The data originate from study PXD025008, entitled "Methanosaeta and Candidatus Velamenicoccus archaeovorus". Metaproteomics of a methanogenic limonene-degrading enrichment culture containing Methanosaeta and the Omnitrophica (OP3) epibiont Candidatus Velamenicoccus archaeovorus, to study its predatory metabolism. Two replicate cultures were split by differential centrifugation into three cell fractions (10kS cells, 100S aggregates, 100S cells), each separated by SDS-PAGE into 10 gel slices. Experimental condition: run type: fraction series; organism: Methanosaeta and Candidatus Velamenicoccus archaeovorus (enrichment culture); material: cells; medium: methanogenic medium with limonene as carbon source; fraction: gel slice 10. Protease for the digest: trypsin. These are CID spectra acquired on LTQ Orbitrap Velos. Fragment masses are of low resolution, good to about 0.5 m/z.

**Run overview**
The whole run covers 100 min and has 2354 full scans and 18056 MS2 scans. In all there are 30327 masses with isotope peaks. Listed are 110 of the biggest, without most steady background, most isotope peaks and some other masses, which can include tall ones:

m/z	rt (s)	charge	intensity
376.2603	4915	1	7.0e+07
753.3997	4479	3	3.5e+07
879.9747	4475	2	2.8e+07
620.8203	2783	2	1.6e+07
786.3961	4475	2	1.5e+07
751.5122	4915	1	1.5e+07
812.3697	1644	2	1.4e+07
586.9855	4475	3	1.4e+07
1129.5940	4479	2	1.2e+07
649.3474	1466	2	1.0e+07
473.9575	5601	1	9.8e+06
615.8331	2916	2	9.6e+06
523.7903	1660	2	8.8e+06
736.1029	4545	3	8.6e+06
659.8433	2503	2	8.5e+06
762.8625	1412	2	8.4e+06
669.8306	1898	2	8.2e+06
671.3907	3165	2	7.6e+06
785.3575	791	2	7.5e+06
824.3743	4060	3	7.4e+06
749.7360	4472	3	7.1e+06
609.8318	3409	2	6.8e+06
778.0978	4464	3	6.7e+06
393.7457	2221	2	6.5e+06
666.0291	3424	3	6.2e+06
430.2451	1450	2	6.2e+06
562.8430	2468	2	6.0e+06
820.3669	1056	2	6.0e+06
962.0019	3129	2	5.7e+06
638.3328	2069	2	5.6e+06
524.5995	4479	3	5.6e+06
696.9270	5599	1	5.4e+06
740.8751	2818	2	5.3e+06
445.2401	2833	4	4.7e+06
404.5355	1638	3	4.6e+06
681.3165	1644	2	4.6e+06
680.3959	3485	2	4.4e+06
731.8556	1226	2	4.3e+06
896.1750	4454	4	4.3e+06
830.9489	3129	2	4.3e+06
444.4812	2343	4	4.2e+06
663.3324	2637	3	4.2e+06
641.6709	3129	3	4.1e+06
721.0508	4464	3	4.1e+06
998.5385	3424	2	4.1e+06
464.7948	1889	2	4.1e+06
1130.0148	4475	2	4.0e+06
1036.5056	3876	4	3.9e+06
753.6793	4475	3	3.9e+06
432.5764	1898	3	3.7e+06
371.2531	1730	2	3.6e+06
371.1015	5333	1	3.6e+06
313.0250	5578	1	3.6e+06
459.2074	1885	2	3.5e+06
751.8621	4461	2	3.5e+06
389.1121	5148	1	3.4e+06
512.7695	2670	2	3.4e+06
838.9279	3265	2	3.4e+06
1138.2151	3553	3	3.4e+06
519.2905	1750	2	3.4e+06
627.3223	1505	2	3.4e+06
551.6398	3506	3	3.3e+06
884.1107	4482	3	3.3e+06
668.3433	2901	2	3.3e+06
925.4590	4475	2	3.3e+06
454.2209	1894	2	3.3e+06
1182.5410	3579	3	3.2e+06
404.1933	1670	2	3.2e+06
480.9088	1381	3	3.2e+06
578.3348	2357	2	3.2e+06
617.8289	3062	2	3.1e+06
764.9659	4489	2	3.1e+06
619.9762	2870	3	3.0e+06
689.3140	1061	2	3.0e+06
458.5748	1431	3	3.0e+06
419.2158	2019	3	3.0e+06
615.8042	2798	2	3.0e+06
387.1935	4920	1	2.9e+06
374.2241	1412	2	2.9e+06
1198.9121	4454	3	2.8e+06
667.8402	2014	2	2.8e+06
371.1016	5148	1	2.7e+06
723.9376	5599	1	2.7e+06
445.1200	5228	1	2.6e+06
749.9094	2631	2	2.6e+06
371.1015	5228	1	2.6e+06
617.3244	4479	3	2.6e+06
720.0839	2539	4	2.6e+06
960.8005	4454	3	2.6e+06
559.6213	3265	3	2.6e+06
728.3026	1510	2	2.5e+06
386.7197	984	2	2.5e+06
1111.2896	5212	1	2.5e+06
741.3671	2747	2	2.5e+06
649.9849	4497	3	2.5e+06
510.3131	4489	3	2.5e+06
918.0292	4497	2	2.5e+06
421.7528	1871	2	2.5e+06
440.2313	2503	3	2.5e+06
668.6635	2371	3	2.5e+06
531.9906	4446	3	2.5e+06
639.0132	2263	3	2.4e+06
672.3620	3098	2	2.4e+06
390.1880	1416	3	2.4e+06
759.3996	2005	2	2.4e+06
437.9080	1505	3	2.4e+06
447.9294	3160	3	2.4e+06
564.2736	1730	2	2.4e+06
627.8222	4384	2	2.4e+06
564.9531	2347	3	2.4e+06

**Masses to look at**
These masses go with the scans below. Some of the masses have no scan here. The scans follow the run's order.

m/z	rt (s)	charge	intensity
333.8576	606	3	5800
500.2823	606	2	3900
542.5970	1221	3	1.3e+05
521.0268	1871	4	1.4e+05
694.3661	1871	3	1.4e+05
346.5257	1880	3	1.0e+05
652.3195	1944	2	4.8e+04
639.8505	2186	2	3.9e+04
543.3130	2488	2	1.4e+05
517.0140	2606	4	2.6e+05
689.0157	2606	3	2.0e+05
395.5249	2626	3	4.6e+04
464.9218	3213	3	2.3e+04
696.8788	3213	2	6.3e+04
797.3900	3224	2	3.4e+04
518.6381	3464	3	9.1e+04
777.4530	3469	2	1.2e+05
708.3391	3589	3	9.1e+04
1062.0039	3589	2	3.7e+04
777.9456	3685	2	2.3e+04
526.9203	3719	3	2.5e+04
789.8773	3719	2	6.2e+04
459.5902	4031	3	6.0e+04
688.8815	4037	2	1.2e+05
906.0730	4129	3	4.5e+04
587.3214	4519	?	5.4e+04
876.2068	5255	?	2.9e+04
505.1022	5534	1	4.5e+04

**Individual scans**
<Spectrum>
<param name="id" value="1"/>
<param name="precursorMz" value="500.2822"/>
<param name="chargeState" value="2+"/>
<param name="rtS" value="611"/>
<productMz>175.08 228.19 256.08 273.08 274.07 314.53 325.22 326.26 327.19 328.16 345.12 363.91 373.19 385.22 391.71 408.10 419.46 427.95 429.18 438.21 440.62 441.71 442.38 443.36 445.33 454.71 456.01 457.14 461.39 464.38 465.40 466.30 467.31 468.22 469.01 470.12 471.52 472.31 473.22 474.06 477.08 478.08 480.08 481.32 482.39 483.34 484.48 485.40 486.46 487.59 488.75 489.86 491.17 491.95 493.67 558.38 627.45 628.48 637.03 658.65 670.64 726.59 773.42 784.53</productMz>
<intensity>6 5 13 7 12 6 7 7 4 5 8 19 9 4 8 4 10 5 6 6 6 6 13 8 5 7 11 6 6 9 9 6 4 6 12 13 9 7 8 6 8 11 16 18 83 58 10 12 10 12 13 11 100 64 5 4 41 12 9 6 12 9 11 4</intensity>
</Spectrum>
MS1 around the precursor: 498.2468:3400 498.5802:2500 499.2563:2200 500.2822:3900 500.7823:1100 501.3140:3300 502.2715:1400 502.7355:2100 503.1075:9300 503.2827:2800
Proposed sequence: GSEVKGPVAR (90%)
Fragment assignments: 175.08 is y1 | 228.19 is y2-H2O | 256.08 is b3-H2O | 274.07 is b3 | 345.12 is y3 or a4 | 363.91 is y7++ | 373.19 is b4 | 442.38 is y4 | 491.17 is prec-H2O++ | 558.38 is b6 | 627.45 is y6 | 628.48 is y6 M+1 | 726.59 is y7

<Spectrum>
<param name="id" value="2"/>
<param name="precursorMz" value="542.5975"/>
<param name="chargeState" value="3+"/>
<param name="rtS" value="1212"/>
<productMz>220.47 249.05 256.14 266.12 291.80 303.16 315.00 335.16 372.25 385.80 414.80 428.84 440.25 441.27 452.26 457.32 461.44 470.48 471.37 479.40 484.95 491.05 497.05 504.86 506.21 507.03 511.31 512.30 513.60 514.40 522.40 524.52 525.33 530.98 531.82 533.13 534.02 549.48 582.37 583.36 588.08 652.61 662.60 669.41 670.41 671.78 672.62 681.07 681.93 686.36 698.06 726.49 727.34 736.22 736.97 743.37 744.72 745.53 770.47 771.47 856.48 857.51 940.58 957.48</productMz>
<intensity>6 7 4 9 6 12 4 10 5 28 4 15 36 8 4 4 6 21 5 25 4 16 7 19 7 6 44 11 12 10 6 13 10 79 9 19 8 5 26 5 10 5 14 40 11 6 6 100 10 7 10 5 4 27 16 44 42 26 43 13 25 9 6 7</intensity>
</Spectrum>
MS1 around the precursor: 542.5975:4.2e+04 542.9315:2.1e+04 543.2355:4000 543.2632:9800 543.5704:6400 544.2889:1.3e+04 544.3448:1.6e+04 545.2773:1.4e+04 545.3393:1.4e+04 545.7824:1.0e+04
Proposed sequence: HQGEYAGITSAAHAGR (99%)
Fragment assignments: 249.05 is b2-NH3 | 266.12 is b2 | 291.80 is y6++ | 303.16 is y3 | 372.25 is b7++ | 385.80 is y8++ | 428.84 is b8++ | 440.25 is y4 | 441.27 is y4 M+1 | 452.26 is b4 | 479.40 is b9++ | 511.31 is y5 | 512.30 is y5 M+1 | 582.37 is y6 | 583.36 is y6 M+1 | 588.08 is y12++ | 652.61 is y13++ | 662.60 is b13++ | 669.41 is y7 | 670.41 is y7 M+1 | 681.07 is y14++ | 686.36 is b6 | 698.06 is b14++ | 726.49 is b15++ | 743.37 is b7 | 744.72 is y15++ | 770.47 is y8 | 771.47 is y8 M+1 | 856.48 is b8 | 857.51 is b8 M+1 | 940.58 is y10 | 957.48 is b9

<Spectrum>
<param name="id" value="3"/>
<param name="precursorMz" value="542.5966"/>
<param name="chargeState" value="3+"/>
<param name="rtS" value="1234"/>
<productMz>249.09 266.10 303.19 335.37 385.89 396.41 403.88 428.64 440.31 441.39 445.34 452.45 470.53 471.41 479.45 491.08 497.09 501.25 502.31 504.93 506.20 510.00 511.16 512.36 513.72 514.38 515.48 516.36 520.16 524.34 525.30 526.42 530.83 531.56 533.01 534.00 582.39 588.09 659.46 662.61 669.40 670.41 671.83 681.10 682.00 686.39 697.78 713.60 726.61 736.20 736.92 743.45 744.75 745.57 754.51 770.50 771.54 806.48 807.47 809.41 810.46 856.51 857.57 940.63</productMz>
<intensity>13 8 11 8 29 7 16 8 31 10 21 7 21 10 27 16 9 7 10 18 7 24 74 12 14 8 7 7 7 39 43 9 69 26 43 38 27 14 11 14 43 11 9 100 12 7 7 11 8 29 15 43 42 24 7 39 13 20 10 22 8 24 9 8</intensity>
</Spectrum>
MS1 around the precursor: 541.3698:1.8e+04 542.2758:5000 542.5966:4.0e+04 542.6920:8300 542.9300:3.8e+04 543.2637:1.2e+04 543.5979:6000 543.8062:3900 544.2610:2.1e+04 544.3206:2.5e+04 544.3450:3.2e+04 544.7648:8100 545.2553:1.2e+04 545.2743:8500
Same precursor as scan 2 and at about the same time. Recurring here: that scan's y6, y7, y8, y8++, y10, y12++, y14++ and y15++.
Proposed sequence: HQGEYAGITSAAHAGR (99%)
Fragment assignments: 266.10 is b2 | 303.19 is y3 | 335.37 is y7++ | 385.89 is y8++ | 440.31 is y4 | 441.39 is y4 M+1 | 452.45 is b4 | 479.45 is b9++ | 506.20 is y11++ | 511.16 is y5 | 512.36 is y5 M+1 | 582.39 is y6 | 588.09 is y12++ | 662.61 is b13++ | 669.40 is y7 | 670.41 is y7 M+1 | 681.10 is y14++ | 686.39 is b6 | 697.78 is b14++ | 726.61 is b15++ | 743.45 is b7 | 744.75 is y15++ | 770.50 is y8 | 771.54 is y8 M+1 | 856.51 is b8 | 857.57 is b8 M+1 | 940.63 is y10

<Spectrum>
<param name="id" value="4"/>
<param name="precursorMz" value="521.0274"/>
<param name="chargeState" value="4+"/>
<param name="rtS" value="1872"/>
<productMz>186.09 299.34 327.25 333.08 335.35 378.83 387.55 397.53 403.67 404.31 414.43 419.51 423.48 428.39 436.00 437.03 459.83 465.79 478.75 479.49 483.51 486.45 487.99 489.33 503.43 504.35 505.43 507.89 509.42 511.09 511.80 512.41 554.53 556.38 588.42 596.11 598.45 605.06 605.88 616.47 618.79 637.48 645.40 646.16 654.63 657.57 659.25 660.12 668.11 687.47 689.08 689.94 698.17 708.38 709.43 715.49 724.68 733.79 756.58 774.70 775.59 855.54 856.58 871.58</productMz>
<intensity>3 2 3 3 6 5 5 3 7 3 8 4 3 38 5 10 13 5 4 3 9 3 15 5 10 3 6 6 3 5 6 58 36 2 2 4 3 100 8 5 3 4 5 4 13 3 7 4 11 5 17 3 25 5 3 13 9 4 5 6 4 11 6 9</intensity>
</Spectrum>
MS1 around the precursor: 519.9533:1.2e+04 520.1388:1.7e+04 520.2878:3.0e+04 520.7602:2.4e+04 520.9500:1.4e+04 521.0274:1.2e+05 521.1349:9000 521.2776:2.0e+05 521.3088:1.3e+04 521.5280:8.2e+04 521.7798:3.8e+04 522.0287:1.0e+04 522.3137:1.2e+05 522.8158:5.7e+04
Proposed sequence: KDTGITASVTFRPTSTSPSK (90%)
Fragment assignments: 428.39 is b9-H2O++ | 437.03 is y12+++ or b9++ | 487.99 is b10++ | 554.53 is y10++ | 605.06 is y11++ | 616.47 is b6 | 654.63 is y12++ | 687.47 is b7 | 689.08 is y13-H2O++ | 698.17 is y13++ | 855.54 is b9-H2O | 856.58 is b9-H2O M+1

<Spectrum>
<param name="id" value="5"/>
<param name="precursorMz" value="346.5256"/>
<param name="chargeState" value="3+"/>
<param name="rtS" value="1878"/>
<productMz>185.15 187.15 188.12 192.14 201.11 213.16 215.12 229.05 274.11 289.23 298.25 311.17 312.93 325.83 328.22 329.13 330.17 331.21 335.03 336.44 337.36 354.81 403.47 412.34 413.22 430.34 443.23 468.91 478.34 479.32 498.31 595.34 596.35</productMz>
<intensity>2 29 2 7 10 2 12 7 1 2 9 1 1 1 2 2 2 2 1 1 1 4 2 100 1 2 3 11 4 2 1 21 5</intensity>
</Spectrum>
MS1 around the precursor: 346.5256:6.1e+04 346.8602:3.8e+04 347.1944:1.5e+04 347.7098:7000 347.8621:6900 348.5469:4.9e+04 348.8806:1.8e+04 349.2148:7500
Proposed sequence: TIDIPDVHK (99%)
Fragment assignments: 187.15 is a2 | 192.14 is y3++ | 215.12 is b2 | 289.23 is y5-H2O++ | 298.25 is y5++ | 354.81 is y6++ | 412.34 is y7++ | 443.23 is b4 | 468.91 is y8++ | 595.34 is y5 | 596.35 is y5 M+1

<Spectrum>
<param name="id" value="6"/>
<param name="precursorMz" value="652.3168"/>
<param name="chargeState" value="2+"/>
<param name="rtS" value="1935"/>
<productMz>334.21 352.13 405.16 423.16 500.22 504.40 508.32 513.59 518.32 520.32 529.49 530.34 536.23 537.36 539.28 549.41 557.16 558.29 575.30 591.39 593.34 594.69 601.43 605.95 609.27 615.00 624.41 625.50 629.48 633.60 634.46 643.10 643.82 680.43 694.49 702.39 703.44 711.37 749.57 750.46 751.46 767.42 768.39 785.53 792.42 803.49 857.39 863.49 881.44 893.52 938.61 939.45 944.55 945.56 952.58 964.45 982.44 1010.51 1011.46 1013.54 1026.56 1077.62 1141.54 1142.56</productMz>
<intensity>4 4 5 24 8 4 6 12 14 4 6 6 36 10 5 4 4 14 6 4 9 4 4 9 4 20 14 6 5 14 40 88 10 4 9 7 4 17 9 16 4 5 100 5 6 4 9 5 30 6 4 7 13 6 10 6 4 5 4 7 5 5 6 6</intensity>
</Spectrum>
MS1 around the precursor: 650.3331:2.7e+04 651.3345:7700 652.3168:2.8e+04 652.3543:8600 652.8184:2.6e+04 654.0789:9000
Proposed sequence: STYAIGSSNTFR (99%)
Fragment assignments: 334.21 is b3-H2O | 352.13 is b3 | 423.16 is b4 or y3 | 508.32 is a5 | 518.32 is b5-H2O | 520.32 is y4-NH3 | 536.23 is b5 | 558.29 is y10++ | 575.30 is b6-H2O | 593.34 is b6 | 624.41 is y5 | 625.50 is y5 M+1 | 643.10 is prec-H2O++ | 680.43 is b7 | 694.49 is y6-NH3 | 711.37 is y6 | 749.57 is b8-H2O | 750.46 is y7-H2O | 767.42 is b8 | 768.39 is y7 | 881.44 is y8 or b9 | 952.58 is y9 | 964.45 is b10-H2O | 982.44 is b10

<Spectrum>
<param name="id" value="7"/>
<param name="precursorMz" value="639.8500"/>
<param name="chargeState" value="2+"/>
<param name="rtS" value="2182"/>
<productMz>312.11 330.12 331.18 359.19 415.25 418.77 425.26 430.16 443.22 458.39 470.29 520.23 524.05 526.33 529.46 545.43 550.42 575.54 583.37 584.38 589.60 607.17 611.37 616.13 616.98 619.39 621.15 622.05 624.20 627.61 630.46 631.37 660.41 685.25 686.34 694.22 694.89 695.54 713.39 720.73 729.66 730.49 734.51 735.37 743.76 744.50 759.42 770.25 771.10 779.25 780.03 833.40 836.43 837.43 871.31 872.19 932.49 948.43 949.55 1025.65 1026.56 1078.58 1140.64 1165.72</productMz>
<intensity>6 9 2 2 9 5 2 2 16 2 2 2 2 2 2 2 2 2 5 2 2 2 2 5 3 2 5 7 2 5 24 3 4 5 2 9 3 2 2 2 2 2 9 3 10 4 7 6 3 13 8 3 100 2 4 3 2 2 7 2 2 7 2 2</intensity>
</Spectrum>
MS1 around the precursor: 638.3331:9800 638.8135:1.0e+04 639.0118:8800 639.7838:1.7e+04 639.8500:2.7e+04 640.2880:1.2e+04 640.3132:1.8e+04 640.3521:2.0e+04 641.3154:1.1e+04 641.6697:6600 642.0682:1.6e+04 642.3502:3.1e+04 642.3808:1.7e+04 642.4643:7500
Proposed sequence: ISEIPQSTLYK (95%)
Fragment assignments: 312.11 is b3-H2O | 330.12 is b3 | 415.25 is a4 | 418.77 is y7++ | 425.26 is b4-H2O | 443.22 is b4 | 583.37 is y10++ | 836.43 is y7 | 837.43 is y7 M+1 | 949.55 is y8 | 1078.58 is y9

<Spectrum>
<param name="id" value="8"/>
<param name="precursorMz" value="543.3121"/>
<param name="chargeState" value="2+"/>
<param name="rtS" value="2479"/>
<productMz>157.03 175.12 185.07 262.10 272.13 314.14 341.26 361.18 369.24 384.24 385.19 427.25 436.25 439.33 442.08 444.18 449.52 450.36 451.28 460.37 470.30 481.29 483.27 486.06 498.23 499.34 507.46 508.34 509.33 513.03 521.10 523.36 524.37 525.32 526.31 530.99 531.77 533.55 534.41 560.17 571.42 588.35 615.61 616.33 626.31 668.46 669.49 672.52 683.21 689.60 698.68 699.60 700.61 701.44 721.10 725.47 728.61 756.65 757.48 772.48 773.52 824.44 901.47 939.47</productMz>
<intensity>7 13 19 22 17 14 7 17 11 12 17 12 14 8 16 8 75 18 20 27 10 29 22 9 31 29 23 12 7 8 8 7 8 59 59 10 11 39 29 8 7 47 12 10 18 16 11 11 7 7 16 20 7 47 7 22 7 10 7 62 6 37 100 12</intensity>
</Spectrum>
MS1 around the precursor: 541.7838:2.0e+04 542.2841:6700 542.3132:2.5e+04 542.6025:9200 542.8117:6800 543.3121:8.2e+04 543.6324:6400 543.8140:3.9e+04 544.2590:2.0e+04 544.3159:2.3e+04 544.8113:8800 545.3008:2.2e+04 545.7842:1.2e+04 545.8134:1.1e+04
Proposed sequence: ALEALQVVDK (99%)
Fragment assignments: 157.03 is a2 | 185.07 is b2 | 262.10 is y2 | 314.14 is b3 | 361.18 is y3 | 385.19 is b4 | 451.28 is y8++ | 460.37 is y4 | 470.30 is a5 | 498.23 is b5 | 571.42 is y5-NH3 | 588.35 is y5 | 626.31 is b6 | 701.44 is y6 | 725.47 is b7 | 772.48 is y7 | 773.52 is y7 M+1 | 824.44 is b8 | 901.47 is y8 | 939.47 is b9

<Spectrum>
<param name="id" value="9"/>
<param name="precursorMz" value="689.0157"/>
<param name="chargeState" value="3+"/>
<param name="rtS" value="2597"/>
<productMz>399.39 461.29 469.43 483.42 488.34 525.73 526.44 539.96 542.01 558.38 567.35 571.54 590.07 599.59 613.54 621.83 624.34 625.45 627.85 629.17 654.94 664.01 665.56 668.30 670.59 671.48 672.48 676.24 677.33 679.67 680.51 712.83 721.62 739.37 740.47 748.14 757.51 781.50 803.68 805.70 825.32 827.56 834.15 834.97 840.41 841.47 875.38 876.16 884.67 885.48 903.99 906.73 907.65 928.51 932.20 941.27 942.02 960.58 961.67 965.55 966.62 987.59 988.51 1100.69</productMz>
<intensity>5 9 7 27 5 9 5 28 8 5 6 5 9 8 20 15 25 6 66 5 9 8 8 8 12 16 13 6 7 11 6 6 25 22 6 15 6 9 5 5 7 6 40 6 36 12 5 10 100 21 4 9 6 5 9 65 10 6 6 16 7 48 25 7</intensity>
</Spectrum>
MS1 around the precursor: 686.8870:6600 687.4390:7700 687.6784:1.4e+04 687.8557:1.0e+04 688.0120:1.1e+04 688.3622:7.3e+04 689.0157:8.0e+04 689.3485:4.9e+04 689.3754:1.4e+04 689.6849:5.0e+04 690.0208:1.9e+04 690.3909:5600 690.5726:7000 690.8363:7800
Proposed sequence: ALITGDKEHIFTDYGQTR (99%)
Fragment assignments: 399.39 is b4 | 461.29 is y4 | 483.42 is b9++ | 539.96 is b10++ | 590.07 is y15+++ | 613.54 is b11++ | 624.34 is y5 | 625.45 is y5 M+1 | 627.85 is y16+++ | 654.94 is b12-H2O++ | 664.01 is b12++ | 671.48 is a7 | 721.62 is b13++ | 739.37 is y6 | 740.47 is y6 M+1 | 748.14 is y12++ | 834.15 is y14++ | 840.41 is y7 | 841.47 is y7 M+1 | 884.67 is y15++ | 941.27 is y16++ | 965.55 is b9 | 966.62 is b9 M+1 | 987.59 is y8 | 988.51 is y8 M+1 | 1100.69 is y9

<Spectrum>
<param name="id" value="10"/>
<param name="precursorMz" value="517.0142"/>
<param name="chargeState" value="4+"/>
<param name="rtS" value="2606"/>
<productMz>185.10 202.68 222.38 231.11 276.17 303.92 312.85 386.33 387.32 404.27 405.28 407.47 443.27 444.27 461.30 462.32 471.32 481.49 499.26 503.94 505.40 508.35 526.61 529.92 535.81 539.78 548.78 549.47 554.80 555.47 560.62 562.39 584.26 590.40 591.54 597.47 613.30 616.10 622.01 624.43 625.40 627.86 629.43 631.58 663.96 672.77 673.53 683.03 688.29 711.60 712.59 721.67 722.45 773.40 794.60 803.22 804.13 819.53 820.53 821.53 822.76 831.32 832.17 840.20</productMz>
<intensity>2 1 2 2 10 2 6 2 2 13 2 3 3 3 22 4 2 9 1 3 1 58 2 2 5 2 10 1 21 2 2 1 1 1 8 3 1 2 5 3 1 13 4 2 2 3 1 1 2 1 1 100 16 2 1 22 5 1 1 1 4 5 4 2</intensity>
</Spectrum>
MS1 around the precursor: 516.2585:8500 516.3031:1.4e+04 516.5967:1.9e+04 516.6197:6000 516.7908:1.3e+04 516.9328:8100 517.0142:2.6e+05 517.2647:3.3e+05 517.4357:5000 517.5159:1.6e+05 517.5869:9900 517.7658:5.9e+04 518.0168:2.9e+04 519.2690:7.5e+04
The same neutral mass as scan 9, at another charge and at about the same time. The peaks in common include scan 9's b12++, b13++, y4, y5 and y16+++.
Proposed sequence: ALITGDKEHIFTDYGQTR (99%)
Fragment assignments: 231.11 is y4++ | 276.17 is y2 | 312.85 is y5++ | 404.27 is y3 | 405.28 is y3 M+1 | 461.30 is y4 | 462.32 is y4 M+1 | 481.49 is b13+++ | 554.80 is b15+++ | 591.54 is b16-H2O+++ | 624.43 is y5 | 625.40 is y5 M+1 | 627.86 is y16+++ | 663.96 is b12++ | 721.67 is b13++ | 803.22 is b14++

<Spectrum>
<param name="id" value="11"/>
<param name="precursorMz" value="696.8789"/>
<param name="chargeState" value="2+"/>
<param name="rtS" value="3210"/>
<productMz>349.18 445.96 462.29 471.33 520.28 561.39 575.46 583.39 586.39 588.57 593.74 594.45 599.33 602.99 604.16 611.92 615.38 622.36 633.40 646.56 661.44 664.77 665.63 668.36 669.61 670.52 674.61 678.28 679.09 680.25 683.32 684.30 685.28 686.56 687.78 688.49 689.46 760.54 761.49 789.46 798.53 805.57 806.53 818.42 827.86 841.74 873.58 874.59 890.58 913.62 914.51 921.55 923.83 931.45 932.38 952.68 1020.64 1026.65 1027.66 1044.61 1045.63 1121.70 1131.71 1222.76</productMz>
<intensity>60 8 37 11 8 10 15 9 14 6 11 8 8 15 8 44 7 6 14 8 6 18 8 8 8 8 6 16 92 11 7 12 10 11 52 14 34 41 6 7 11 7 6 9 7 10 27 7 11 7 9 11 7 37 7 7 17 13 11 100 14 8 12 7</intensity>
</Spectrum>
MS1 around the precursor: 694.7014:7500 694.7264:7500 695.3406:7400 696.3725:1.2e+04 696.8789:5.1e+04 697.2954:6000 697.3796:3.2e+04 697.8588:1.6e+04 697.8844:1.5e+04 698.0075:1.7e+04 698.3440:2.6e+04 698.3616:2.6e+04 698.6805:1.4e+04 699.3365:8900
Proposed sequence: AVTTM(ox)LANILSSR (99%)
Fragment assignments: 349.18 is y3 | 462.29 is y4 | 520.28 is b5 | 561.39 is y10++ | 575.46 is y5 | 611.92 is y11++ | 615.38 is b6-H2O | 633.40 is b6 | 661.44 is y12++ | 687.78 is prec-H2O++ | 689.46 is y6 | 760.54 is y7 | 761.49 is y7 M+1 | 818.42 is b8 | 873.58 is y8 | 874.59 is y8 M+1 | 913.62 is b9-H2O | 914.51 is b9-NH3 | 931.45 is b9 | 932.38 is b9 M+1 | 1020.64 is y9 | 1026.65 is b10-H2O | 1044.61 is b10 | 1045.63 is b10 M+1 | 1121.70 is y10 | 1131.71 is b11 | 1222.76 is y11

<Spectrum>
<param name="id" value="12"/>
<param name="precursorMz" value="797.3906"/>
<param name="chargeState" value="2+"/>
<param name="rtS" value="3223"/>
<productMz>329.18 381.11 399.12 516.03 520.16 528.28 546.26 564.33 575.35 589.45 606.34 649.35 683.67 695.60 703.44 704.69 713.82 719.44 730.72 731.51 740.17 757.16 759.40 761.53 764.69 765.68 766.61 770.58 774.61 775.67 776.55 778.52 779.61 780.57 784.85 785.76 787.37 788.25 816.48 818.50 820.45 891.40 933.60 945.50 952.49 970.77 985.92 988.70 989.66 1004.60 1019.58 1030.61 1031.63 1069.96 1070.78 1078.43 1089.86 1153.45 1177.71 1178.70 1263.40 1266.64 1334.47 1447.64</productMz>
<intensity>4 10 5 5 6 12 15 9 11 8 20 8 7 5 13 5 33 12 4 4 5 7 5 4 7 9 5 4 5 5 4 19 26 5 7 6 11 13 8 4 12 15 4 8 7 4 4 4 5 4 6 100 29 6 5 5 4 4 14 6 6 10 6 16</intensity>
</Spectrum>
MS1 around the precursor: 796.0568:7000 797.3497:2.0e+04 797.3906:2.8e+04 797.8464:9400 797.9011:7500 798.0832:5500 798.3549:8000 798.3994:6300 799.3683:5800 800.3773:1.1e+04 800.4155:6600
Proposed sequence: EGTEFPLTITDSAGR (99%)
Fragment assignments: 399.12 is b4-H2O | 516.03 is y10++ | 546.26 is b5-H2O | 564.33 is b5 | 589.45 is y11++ | 606.34 is y6 | 719.44 is y7 | 788.25 is prec-H2O++ | 820.45 is y8 | 933.60 is y9 | 988.70 is b9 | 1030.61 is y10 | 1031.63 is y10 M+1 | 1177.71 is y11 | 1178.70 is y11 M+1

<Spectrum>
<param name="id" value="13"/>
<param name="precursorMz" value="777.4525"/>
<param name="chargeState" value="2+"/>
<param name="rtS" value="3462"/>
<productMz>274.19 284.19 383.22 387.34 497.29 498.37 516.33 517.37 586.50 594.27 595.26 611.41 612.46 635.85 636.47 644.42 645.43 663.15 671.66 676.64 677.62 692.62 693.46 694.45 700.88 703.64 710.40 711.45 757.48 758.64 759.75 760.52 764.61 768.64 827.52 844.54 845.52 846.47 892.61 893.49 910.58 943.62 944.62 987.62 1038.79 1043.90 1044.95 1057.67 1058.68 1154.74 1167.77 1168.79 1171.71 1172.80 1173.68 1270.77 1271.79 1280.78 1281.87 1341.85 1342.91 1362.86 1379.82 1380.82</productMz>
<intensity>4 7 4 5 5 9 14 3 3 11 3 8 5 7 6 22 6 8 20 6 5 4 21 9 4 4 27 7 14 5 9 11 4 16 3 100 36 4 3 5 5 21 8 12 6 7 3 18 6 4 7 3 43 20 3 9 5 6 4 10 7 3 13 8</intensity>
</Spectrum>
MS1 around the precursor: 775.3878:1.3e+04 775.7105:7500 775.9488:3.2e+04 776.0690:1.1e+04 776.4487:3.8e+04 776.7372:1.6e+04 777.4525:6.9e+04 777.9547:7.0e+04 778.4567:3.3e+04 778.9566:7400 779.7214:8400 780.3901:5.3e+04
Proposed sequence: VIAVNNVSLQELVR (99%)
Fragment assignments: 274.19 is y2 | 284.19 is b3 | 383.22 is b4 | 387.34 is y3 | 497.29 is b5 | 498.37 is y4-H2O | 516.33 is y4 | 517.37 is y4 M+1 | 586.50 is y10++ | 594.27 is b6-NH3 | 595.26 is b6-NH3 M+1 | 611.41 is b6 | 635.85 is y11++ | 644.42 is y5 | 645.43 is y5 M+1 | 671.66 is y12++ | 693.46 is b7-NH3 | 694.45 is b7-NH3 M+1 | 710.40 is b7 | 711.45 is b7 M+1 | 757.48 is y6 | 758.64 is y6 M+1 | 768.64 is prec-H2O++ | 827.52 is y7-NH3 | 844.54 is y7 | 845.52 is y7 M+1 | 892.61 is b9-H2O | 893.49 is b9-NH3 | 910.58 is b9 | 943.62 is y8 | 944.62 is y8 M+1 | 1038.79 is b10 | 1057.67 is y9 | 1058.68 is y9 M+1 | 1154.74 is y10-NH3 | 1167.77 is b11 | 1168.79 is b11 M+1 | 1171.71 is y10 | 1172.80 is y10 M+1 | 1270.77 is y11 | 1271.79 is y11 M+1 | 1280.78 is b12 | 1281.87 is b12 M+1 | 1341.85 is y12 | 1342.91 is y12 M+1 | 1362.86 is b13-NH3 | 1379.82 is b13 | 1380.82 is b13 M+1

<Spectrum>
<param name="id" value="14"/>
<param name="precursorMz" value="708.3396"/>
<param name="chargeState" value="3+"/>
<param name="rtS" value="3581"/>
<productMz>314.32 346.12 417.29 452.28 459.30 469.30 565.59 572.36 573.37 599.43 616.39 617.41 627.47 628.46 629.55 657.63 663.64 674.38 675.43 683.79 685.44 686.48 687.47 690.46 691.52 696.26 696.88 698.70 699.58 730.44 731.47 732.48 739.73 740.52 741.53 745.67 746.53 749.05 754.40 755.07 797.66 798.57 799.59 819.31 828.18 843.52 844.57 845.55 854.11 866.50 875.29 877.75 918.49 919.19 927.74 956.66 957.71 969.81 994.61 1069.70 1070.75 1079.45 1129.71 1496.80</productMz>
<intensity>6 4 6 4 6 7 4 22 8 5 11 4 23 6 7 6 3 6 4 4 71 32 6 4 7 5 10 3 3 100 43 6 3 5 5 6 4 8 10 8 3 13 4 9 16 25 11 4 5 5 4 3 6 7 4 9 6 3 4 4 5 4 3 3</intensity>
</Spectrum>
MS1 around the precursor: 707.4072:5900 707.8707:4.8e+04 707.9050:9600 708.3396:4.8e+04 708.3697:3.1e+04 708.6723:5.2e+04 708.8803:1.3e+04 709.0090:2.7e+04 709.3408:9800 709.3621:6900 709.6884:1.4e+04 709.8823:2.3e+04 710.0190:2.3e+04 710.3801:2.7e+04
Proposed sequence: GPTNVFSYQSDEGNPLELR (99%)
Fragment assignments: 314.32 is y5++ | 417.29 is y3 | 452.28 is b5-NH3 | 469.30 is b5 | 565.59 is y10++ | 616.39 is b6 | 617.41 is b6 M+1 | 627.47 is y5 | 628.46 is y5 M+1 | 629.55 is y11++ | 685.44 is b7-H2O | 686.48 is b7-H2O M+1 | 749.05 is b14++ | 754.40 is y13++ | 798.57 is y7 | 799.59 is y7 M+1 | 819.31 is y14-H2O++ or y14-NH3++ | 828.18 is y14++ | 854.11 is b16++ | 866.50 is b8 | 918.49 is b17++ | 994.61 is b9 | 1129.71 is y10 | 1496.80 is b14

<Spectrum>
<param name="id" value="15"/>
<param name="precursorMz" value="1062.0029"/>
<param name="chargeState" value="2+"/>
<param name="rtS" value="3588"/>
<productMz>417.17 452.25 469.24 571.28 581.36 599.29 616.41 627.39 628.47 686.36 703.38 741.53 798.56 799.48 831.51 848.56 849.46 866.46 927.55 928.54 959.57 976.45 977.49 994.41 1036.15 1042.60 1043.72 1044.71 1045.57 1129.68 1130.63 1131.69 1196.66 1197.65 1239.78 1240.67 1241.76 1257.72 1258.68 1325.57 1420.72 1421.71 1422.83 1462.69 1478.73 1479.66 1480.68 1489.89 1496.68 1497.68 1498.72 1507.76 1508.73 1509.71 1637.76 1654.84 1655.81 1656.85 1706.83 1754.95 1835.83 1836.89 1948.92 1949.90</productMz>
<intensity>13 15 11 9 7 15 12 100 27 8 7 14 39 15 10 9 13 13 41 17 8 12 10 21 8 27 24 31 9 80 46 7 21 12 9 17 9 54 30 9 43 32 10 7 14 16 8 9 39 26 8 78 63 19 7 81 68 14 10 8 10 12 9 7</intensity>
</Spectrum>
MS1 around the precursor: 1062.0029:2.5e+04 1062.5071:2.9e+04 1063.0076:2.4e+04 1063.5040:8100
Same neutral mass as scan 14, in a different charge state and at about the same time. Shared peaks include that scan's b6, b8, b9, b14, y3, y5, y7 and y10.
Proposed sequence: GPTNVFSYQSDEGNPLELR (99%)
Fragment assignments: 417.17 is y3 | 452.25 is b5-NH3 | 469.24 is b5 | 599.29 is b6-NH3 | 616.41 is b6 | 627.39 is y5 | 628.47 is y5 M+1 | 686.36 is b7-NH3 | 703.38 is b7 | 741.53 is y6 | 798.56 is y7 | 799.48 is y7 M+1 | 848.56 is b8-H2O | 849.46 is b8-NH3 | 866.46 is b8 | 927.55 is y8 | 928.54 is y8 M+1 | 994.41 is b9 | 1042.60 is y9 | 1129.68 is y10 | 1130.63 is y10 M+1 | 1196.66 is b11 | 1197.65 is b11 M+1 | 1240.67 is y11-NH3 | 1241.76 is y11-NH3 M+1 | 1257.72 is y11 | 1258.68 is y11 M+1 | 1325.57 is b12 | 1420.72 is y12 | 1421.71 is y12 M+1 | 1478.73 is b14-H2O | 1479.66 is b14-NH3 | 1480.68 is b14-NH3 M+1 | 1496.68 is b14 | 1497.68 is b14 M+1 | 1507.76 is y13 | 1508.73 is y13 M+1 | 1637.76 is y14-NH3 | 1654.84 is y14 | 1655.81 is y14 M+1 | 1706.83 is b16 | 1835.83 is b17 | 1836.89 is b17 M+1 | 1948.92 is b18 | 1949.90 is b18 M+1

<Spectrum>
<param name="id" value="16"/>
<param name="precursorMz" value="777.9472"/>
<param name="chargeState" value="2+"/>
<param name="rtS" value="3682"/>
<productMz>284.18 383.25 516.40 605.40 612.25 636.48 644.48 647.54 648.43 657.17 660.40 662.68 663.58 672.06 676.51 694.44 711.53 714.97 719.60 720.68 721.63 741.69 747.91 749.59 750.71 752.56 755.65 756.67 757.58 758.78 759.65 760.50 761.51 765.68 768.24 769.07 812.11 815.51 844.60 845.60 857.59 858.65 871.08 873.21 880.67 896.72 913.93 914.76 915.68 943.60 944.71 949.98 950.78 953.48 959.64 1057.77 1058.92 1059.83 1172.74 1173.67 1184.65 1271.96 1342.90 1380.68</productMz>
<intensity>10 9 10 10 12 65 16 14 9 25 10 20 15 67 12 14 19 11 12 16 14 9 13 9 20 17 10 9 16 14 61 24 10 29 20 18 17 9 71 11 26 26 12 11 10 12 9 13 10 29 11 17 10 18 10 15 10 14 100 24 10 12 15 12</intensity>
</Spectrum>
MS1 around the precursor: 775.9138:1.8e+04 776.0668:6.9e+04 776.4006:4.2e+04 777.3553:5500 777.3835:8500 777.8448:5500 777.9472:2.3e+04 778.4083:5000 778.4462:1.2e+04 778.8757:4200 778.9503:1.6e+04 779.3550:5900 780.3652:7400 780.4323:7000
Relative to scan 13, the neutral mass is about 0.99 Da heavier. Recurring here: that scan's b4, y4, y5, y6, y7, y8, y9 and y12++.
Proposed sequence: VIAVN(deam)NVSLQELVR (80%); else VIAVNN(deam)VSLQELVR (15%)
The site of the modification is ambiguous.
Fragment assignments (first sequence): 284.18 is b3 | 383.25 is b4 | 516.40 is y4 | 636.48 is y11++ | 644.48 is y5 | 672.06 is y12++ | 694.44 is b7-NH3 | 711.53 is b7 | 757.58 is y6 | 844.60 is y7 | 845.60 is y7 M+1 | 943.60 is y8 | 944.71 is y8 M+1 | 1057.77 is y9 | 1058.92 is y9 M+1 | 1172.74 is y10 | 1173.67 is y10 M+1 | 1342.90 is y12

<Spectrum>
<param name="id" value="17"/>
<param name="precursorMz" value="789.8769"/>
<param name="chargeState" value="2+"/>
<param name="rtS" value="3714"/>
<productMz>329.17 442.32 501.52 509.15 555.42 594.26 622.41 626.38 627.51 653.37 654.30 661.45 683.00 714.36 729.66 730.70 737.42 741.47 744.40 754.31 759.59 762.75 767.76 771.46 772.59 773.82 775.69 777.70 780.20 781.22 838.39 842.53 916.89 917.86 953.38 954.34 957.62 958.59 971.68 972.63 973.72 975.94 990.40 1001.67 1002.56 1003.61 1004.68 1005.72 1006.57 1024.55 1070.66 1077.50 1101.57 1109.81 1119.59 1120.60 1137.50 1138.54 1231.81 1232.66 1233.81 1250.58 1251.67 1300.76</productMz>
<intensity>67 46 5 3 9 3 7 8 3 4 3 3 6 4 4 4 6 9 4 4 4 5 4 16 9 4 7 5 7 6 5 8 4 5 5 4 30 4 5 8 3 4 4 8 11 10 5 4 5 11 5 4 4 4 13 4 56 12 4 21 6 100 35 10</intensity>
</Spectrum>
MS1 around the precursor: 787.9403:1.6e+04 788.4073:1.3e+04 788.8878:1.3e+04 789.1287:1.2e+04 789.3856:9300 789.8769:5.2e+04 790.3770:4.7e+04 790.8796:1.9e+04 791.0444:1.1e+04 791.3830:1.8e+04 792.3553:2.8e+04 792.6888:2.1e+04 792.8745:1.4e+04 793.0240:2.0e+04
Proposed sequence: FMDDIDTDAIIPGR (99%)
Fragment assignments: 329.17 is y3 | 442.32 is y4 | 509.15 is b4 | 555.42 is y5 | 594.26 is a5 | 622.41 is b5 | 626.38 is y6 | 627.51 is y6 M+1 | 737.42 is b6 | 741.47 is y7 | 838.39 is b7 | 842.53 is y8 | 953.38 is b8 | 957.62 is y9 | 958.59 is y9 M+1 | 1006.57 is b9-H2O | 1024.55 is b9 | 1070.66 is y10 | 1119.59 is b10-H2O | 1120.60 is b10-H2O M+1 | 1137.50 is b10 | 1138.54 is b10 M+1 | 1232.66 is b11-H2O | 1233.81 is b11-H2O M+1 | 1250.58 is b11 | 1251.67 is b11 M+1 | 1300.76 is y12

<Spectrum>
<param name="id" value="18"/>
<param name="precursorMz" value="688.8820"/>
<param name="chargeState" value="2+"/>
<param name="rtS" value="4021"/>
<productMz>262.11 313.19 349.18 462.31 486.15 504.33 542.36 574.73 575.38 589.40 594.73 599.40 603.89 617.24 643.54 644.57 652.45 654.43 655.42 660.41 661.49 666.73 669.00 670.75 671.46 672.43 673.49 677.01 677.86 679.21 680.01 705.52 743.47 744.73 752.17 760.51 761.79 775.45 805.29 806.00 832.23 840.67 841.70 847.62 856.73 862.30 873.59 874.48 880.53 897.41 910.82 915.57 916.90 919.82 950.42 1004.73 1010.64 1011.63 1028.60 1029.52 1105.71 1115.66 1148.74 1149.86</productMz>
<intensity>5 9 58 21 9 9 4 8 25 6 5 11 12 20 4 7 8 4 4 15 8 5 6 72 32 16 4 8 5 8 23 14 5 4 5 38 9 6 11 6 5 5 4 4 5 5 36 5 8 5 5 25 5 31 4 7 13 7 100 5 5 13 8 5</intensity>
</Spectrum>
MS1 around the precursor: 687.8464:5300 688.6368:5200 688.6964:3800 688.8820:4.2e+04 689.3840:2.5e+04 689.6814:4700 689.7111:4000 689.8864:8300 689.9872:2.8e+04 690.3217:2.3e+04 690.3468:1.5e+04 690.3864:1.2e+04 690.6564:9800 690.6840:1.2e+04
Against scan 11, this peptide measures about 15.99 Da lighter. Recurring here: that scan's y3, y4, y5, y7 and y8. Moved by the same mass: that scan's b5 to 504.33, b6 to 617.24, b9 to 915.57, b10 to 1028.60, b11 to 1115.66.
Proposed sequence: AVTTMLANILSSR (99%)
Fragment assignments: 262.11 is y2 | 349.18 is y3 | 462.31 is y4 | 486.15 is b5-H2O | 504.33 is b5 | 575.38 is y5 | 589.40 is a6 | 599.40 is b6-H2O | 603.89 is y11++ | 617.24 is b6 | 660.41 is a7 | 680.01 is prec-H2O++ | 743.47 is y7-NH3 | 760.51 is y7 | 873.59 is y8 | 874.48 is y8 M+1 | 915.57 is b9 | 1004.73 is y9 | 1010.64 is b10-H2O | 1028.60 is b10 | 1029.52 is b10 M+1 | 1105.71 is y10 | 1115.66 is b11

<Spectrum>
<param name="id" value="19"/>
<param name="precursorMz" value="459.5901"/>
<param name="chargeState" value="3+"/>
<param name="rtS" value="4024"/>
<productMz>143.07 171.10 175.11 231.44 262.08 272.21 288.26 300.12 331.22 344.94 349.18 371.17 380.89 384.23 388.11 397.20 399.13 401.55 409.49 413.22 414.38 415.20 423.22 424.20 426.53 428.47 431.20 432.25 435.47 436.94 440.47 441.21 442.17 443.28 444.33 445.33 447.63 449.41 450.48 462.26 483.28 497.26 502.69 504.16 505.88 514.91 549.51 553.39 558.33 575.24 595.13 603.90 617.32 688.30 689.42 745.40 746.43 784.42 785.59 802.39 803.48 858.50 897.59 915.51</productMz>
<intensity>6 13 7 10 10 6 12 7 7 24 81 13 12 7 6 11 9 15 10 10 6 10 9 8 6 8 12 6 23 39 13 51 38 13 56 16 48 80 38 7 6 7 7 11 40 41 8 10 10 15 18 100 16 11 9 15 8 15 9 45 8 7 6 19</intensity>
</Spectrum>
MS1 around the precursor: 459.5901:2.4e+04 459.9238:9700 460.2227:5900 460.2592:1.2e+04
The same neutral mass as scan 18, in a different charge state and at about the same time. Recurring here: that scan's b5, b6, b9, y2, y3, y4, y5 and y11++.
Proposed sequence: AVTTMLANILSSR (99%)
Fragment assignments: 143.07 is a2 | 171.10 is b2 | 175.11 is y1 | 262.08 is y2 | 272.21 is b3 | 288.26 is y5++ | 300.12 is b6-H2O++ | 331.22 is y3-H2O | 349.18 is y3 | 380.89 is y7++ | 449.41 is b9-H2O++ | 462.26 is y4 | 502.69 is y9++ | 504.16 is b5 | 505.88 is b10-H2O++ | 514.91 is b10++ | 549.51 is b11-H2O++ | 553.39 is y10++ | 558.33 is b11++ or y5-NH3 | 575.24 is y5 | 603.90 is y11++ | 617.32 is b6 | 688.30 is b7 | 784.42 is b8-H2O | 785.59 is b8-H2O M+1 | 802.39 is b8 | 803.48 is b8 M+1 | 915.51 is b9

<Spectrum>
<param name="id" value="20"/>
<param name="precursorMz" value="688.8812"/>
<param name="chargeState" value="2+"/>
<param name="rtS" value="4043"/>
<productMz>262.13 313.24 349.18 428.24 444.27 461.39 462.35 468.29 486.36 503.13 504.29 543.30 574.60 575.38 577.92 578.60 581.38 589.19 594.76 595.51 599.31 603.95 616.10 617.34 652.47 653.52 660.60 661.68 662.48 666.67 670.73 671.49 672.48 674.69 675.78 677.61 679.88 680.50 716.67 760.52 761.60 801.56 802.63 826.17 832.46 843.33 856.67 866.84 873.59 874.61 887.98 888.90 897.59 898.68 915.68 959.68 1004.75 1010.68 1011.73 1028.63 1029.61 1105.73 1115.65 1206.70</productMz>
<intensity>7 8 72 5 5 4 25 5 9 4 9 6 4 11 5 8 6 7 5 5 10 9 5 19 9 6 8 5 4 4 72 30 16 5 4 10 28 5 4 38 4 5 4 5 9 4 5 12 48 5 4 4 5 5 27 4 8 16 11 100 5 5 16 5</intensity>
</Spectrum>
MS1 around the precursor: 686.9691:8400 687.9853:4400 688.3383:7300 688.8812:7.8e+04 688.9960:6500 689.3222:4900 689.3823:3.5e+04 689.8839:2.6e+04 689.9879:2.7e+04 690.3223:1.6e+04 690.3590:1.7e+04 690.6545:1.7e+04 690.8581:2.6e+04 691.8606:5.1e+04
Same neutral mass as scan 19, in a different charge state and at about the same time. Recurring here: scan 19's b5, b6, b9, y2, y3, y4, y5 and y11++.
Proposed sequence: AVTTMLANILSSR (99%)
Fragment assignments: 262.13 is y2 | 349.18 is y3 | 444.27 is y4-H2O | 462.35 is y4 | 486.36 is b5-H2O | 504.29 is b5 | 575.38 is y5 | 599.31 is b6-H2O | 603.95 is y11++ | 617.34 is b6 | 679.88 is prec-H2O++ | 760.52 is y7 | 761.60 is y7 M+1 | 873.59 is y8 | 874.61 is y8 M+1 | 897.59 is b9-H2O | 915.68 is b9 | 1004.75 is y9 | 1010.68 is b10-H2O | 1011.73 is b10-H2O M+1 | 1028.63 is b10 | 1029.61 is b10 M+1 | 1105.73 is y10 | 1115.65 is b11 | 1206.70 is y11

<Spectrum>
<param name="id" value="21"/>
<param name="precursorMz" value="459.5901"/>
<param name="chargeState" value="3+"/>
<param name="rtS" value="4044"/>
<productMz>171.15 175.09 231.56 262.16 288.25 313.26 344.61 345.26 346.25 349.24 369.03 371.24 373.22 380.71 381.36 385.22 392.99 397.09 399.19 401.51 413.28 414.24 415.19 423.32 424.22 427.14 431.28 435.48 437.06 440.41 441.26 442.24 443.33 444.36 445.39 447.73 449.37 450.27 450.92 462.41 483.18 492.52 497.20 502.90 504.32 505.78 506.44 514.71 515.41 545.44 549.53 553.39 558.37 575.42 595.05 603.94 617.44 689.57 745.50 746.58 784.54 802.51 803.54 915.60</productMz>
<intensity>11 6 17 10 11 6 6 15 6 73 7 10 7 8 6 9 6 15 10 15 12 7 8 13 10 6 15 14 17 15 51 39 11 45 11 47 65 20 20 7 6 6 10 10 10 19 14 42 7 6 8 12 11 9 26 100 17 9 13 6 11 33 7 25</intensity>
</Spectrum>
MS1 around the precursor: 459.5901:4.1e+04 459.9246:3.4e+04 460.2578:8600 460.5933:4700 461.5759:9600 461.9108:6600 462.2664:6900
The same precursor as scan 19 and at about the same time. Shared peaks include scan 19's y3, y4, y5, y5++, y7++, y9++, y10++ and y11++.
Proposed sequence: AVTTMLANILSSR (99%)
Fragment assignments: 171.15 is b2 | 262.16 is y2 | 288.25 is y5++ | 349.24 is y3 | 373.22 is b4 | 380.71 is y7++ | 392.99 is b8-H2O++ | 444.36 is y4-H2O | 445.39 is y4-H2O M+1 | 449.37 is b9-H2O++ | 462.41 is y4 | 502.90 is y9++ | 504.32 is b5 | 514.71 is b10++ | 549.53 is b11-H2O++ | 553.39 is y10++ | 558.37 is b11++ or y5-NH3 | 575.42 is y5 | 603.94 is y11++ | 617.44 is b6 | 689.57 is y6 | 802.51 is b8 | 803.54 is b8 M+1 | 915.60 is b9

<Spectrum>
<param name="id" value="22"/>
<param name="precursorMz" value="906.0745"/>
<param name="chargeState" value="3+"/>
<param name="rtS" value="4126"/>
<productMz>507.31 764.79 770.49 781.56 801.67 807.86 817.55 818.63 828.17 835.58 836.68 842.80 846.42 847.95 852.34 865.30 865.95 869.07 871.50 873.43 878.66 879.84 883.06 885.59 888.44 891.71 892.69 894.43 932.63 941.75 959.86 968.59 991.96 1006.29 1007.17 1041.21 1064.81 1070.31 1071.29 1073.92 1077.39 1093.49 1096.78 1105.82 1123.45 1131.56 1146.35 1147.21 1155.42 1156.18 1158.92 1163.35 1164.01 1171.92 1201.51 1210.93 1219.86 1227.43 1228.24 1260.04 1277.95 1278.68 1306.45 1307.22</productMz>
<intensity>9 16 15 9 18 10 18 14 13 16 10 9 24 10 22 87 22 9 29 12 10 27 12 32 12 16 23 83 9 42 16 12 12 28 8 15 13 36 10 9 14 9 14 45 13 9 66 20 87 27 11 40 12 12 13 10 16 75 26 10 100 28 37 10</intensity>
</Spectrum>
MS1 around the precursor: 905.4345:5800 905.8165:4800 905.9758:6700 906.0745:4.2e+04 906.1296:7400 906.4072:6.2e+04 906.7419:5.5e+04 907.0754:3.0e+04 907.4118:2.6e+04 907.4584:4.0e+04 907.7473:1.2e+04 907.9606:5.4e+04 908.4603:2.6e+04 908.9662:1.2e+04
Proposed sequence: DYEPLYHPDYVFDQVEQADKTGS (99%)
Fragment assignments: 507.31 is y5 | 770.49 is b12++ or y20+++ | 828.17 is b13++ | 835.58 is y8 | 836.68 is y8 M+1 | 883.06 is b14-H2O++ | 941.75 is b15++ | 968.59 is y17++ | 1006.29 is b16++ | 1070.31 is b17++ | 1105.82 is b18++ | 1155.42 is y20++ | 1163.35 is b19++ | 1219.86 is y21++ | 1227.43 is b20++ | 1277.95 is b21++ | 1306.45 is b22++

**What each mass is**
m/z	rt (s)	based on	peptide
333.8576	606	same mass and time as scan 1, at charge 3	GSEVKGPVAR
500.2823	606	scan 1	GSEVKGPVAR
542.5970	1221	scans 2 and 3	HQGEYAGITSAAHAGR
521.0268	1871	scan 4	KDTGITASVTFRPTSTSPSK
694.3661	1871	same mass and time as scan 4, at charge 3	KDTGITASVTFRPTSTSPSK
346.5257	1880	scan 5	TIDIPDVHK
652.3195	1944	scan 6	STYAIGSSNTFR
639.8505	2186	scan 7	ISEIPQSTLYK
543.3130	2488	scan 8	ALEALQVVDK
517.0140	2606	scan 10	ALITGDKEHIFTDYGQTR
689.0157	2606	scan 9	ALITGDKEHIFTDYGQTR
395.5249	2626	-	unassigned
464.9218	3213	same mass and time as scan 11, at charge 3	AVTTM(ox)LANILSSR
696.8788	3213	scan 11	AVTTM(ox)LANILSSR
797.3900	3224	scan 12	EGTEFPLTITDSAGR
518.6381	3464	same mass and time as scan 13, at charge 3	VIAVNNVSLQELVR
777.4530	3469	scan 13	VIAVNNVSLQELVR
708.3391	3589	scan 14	GPTNVFSYQSDEGNPLELR
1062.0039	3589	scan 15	GPTNVFSYQSDEGNPLELR
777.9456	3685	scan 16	VIAVN(deam)NVSLQELVR (site uncertain)
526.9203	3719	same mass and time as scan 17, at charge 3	FMDDIDTDAIIPGR
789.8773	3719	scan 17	FMDDIDTDAIIPGR
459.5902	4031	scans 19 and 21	AVTTMLANILSSR
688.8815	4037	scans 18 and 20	AVTTMLANILSSR
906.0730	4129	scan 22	DYEPLYHPDYVFDQVEQADKTGS
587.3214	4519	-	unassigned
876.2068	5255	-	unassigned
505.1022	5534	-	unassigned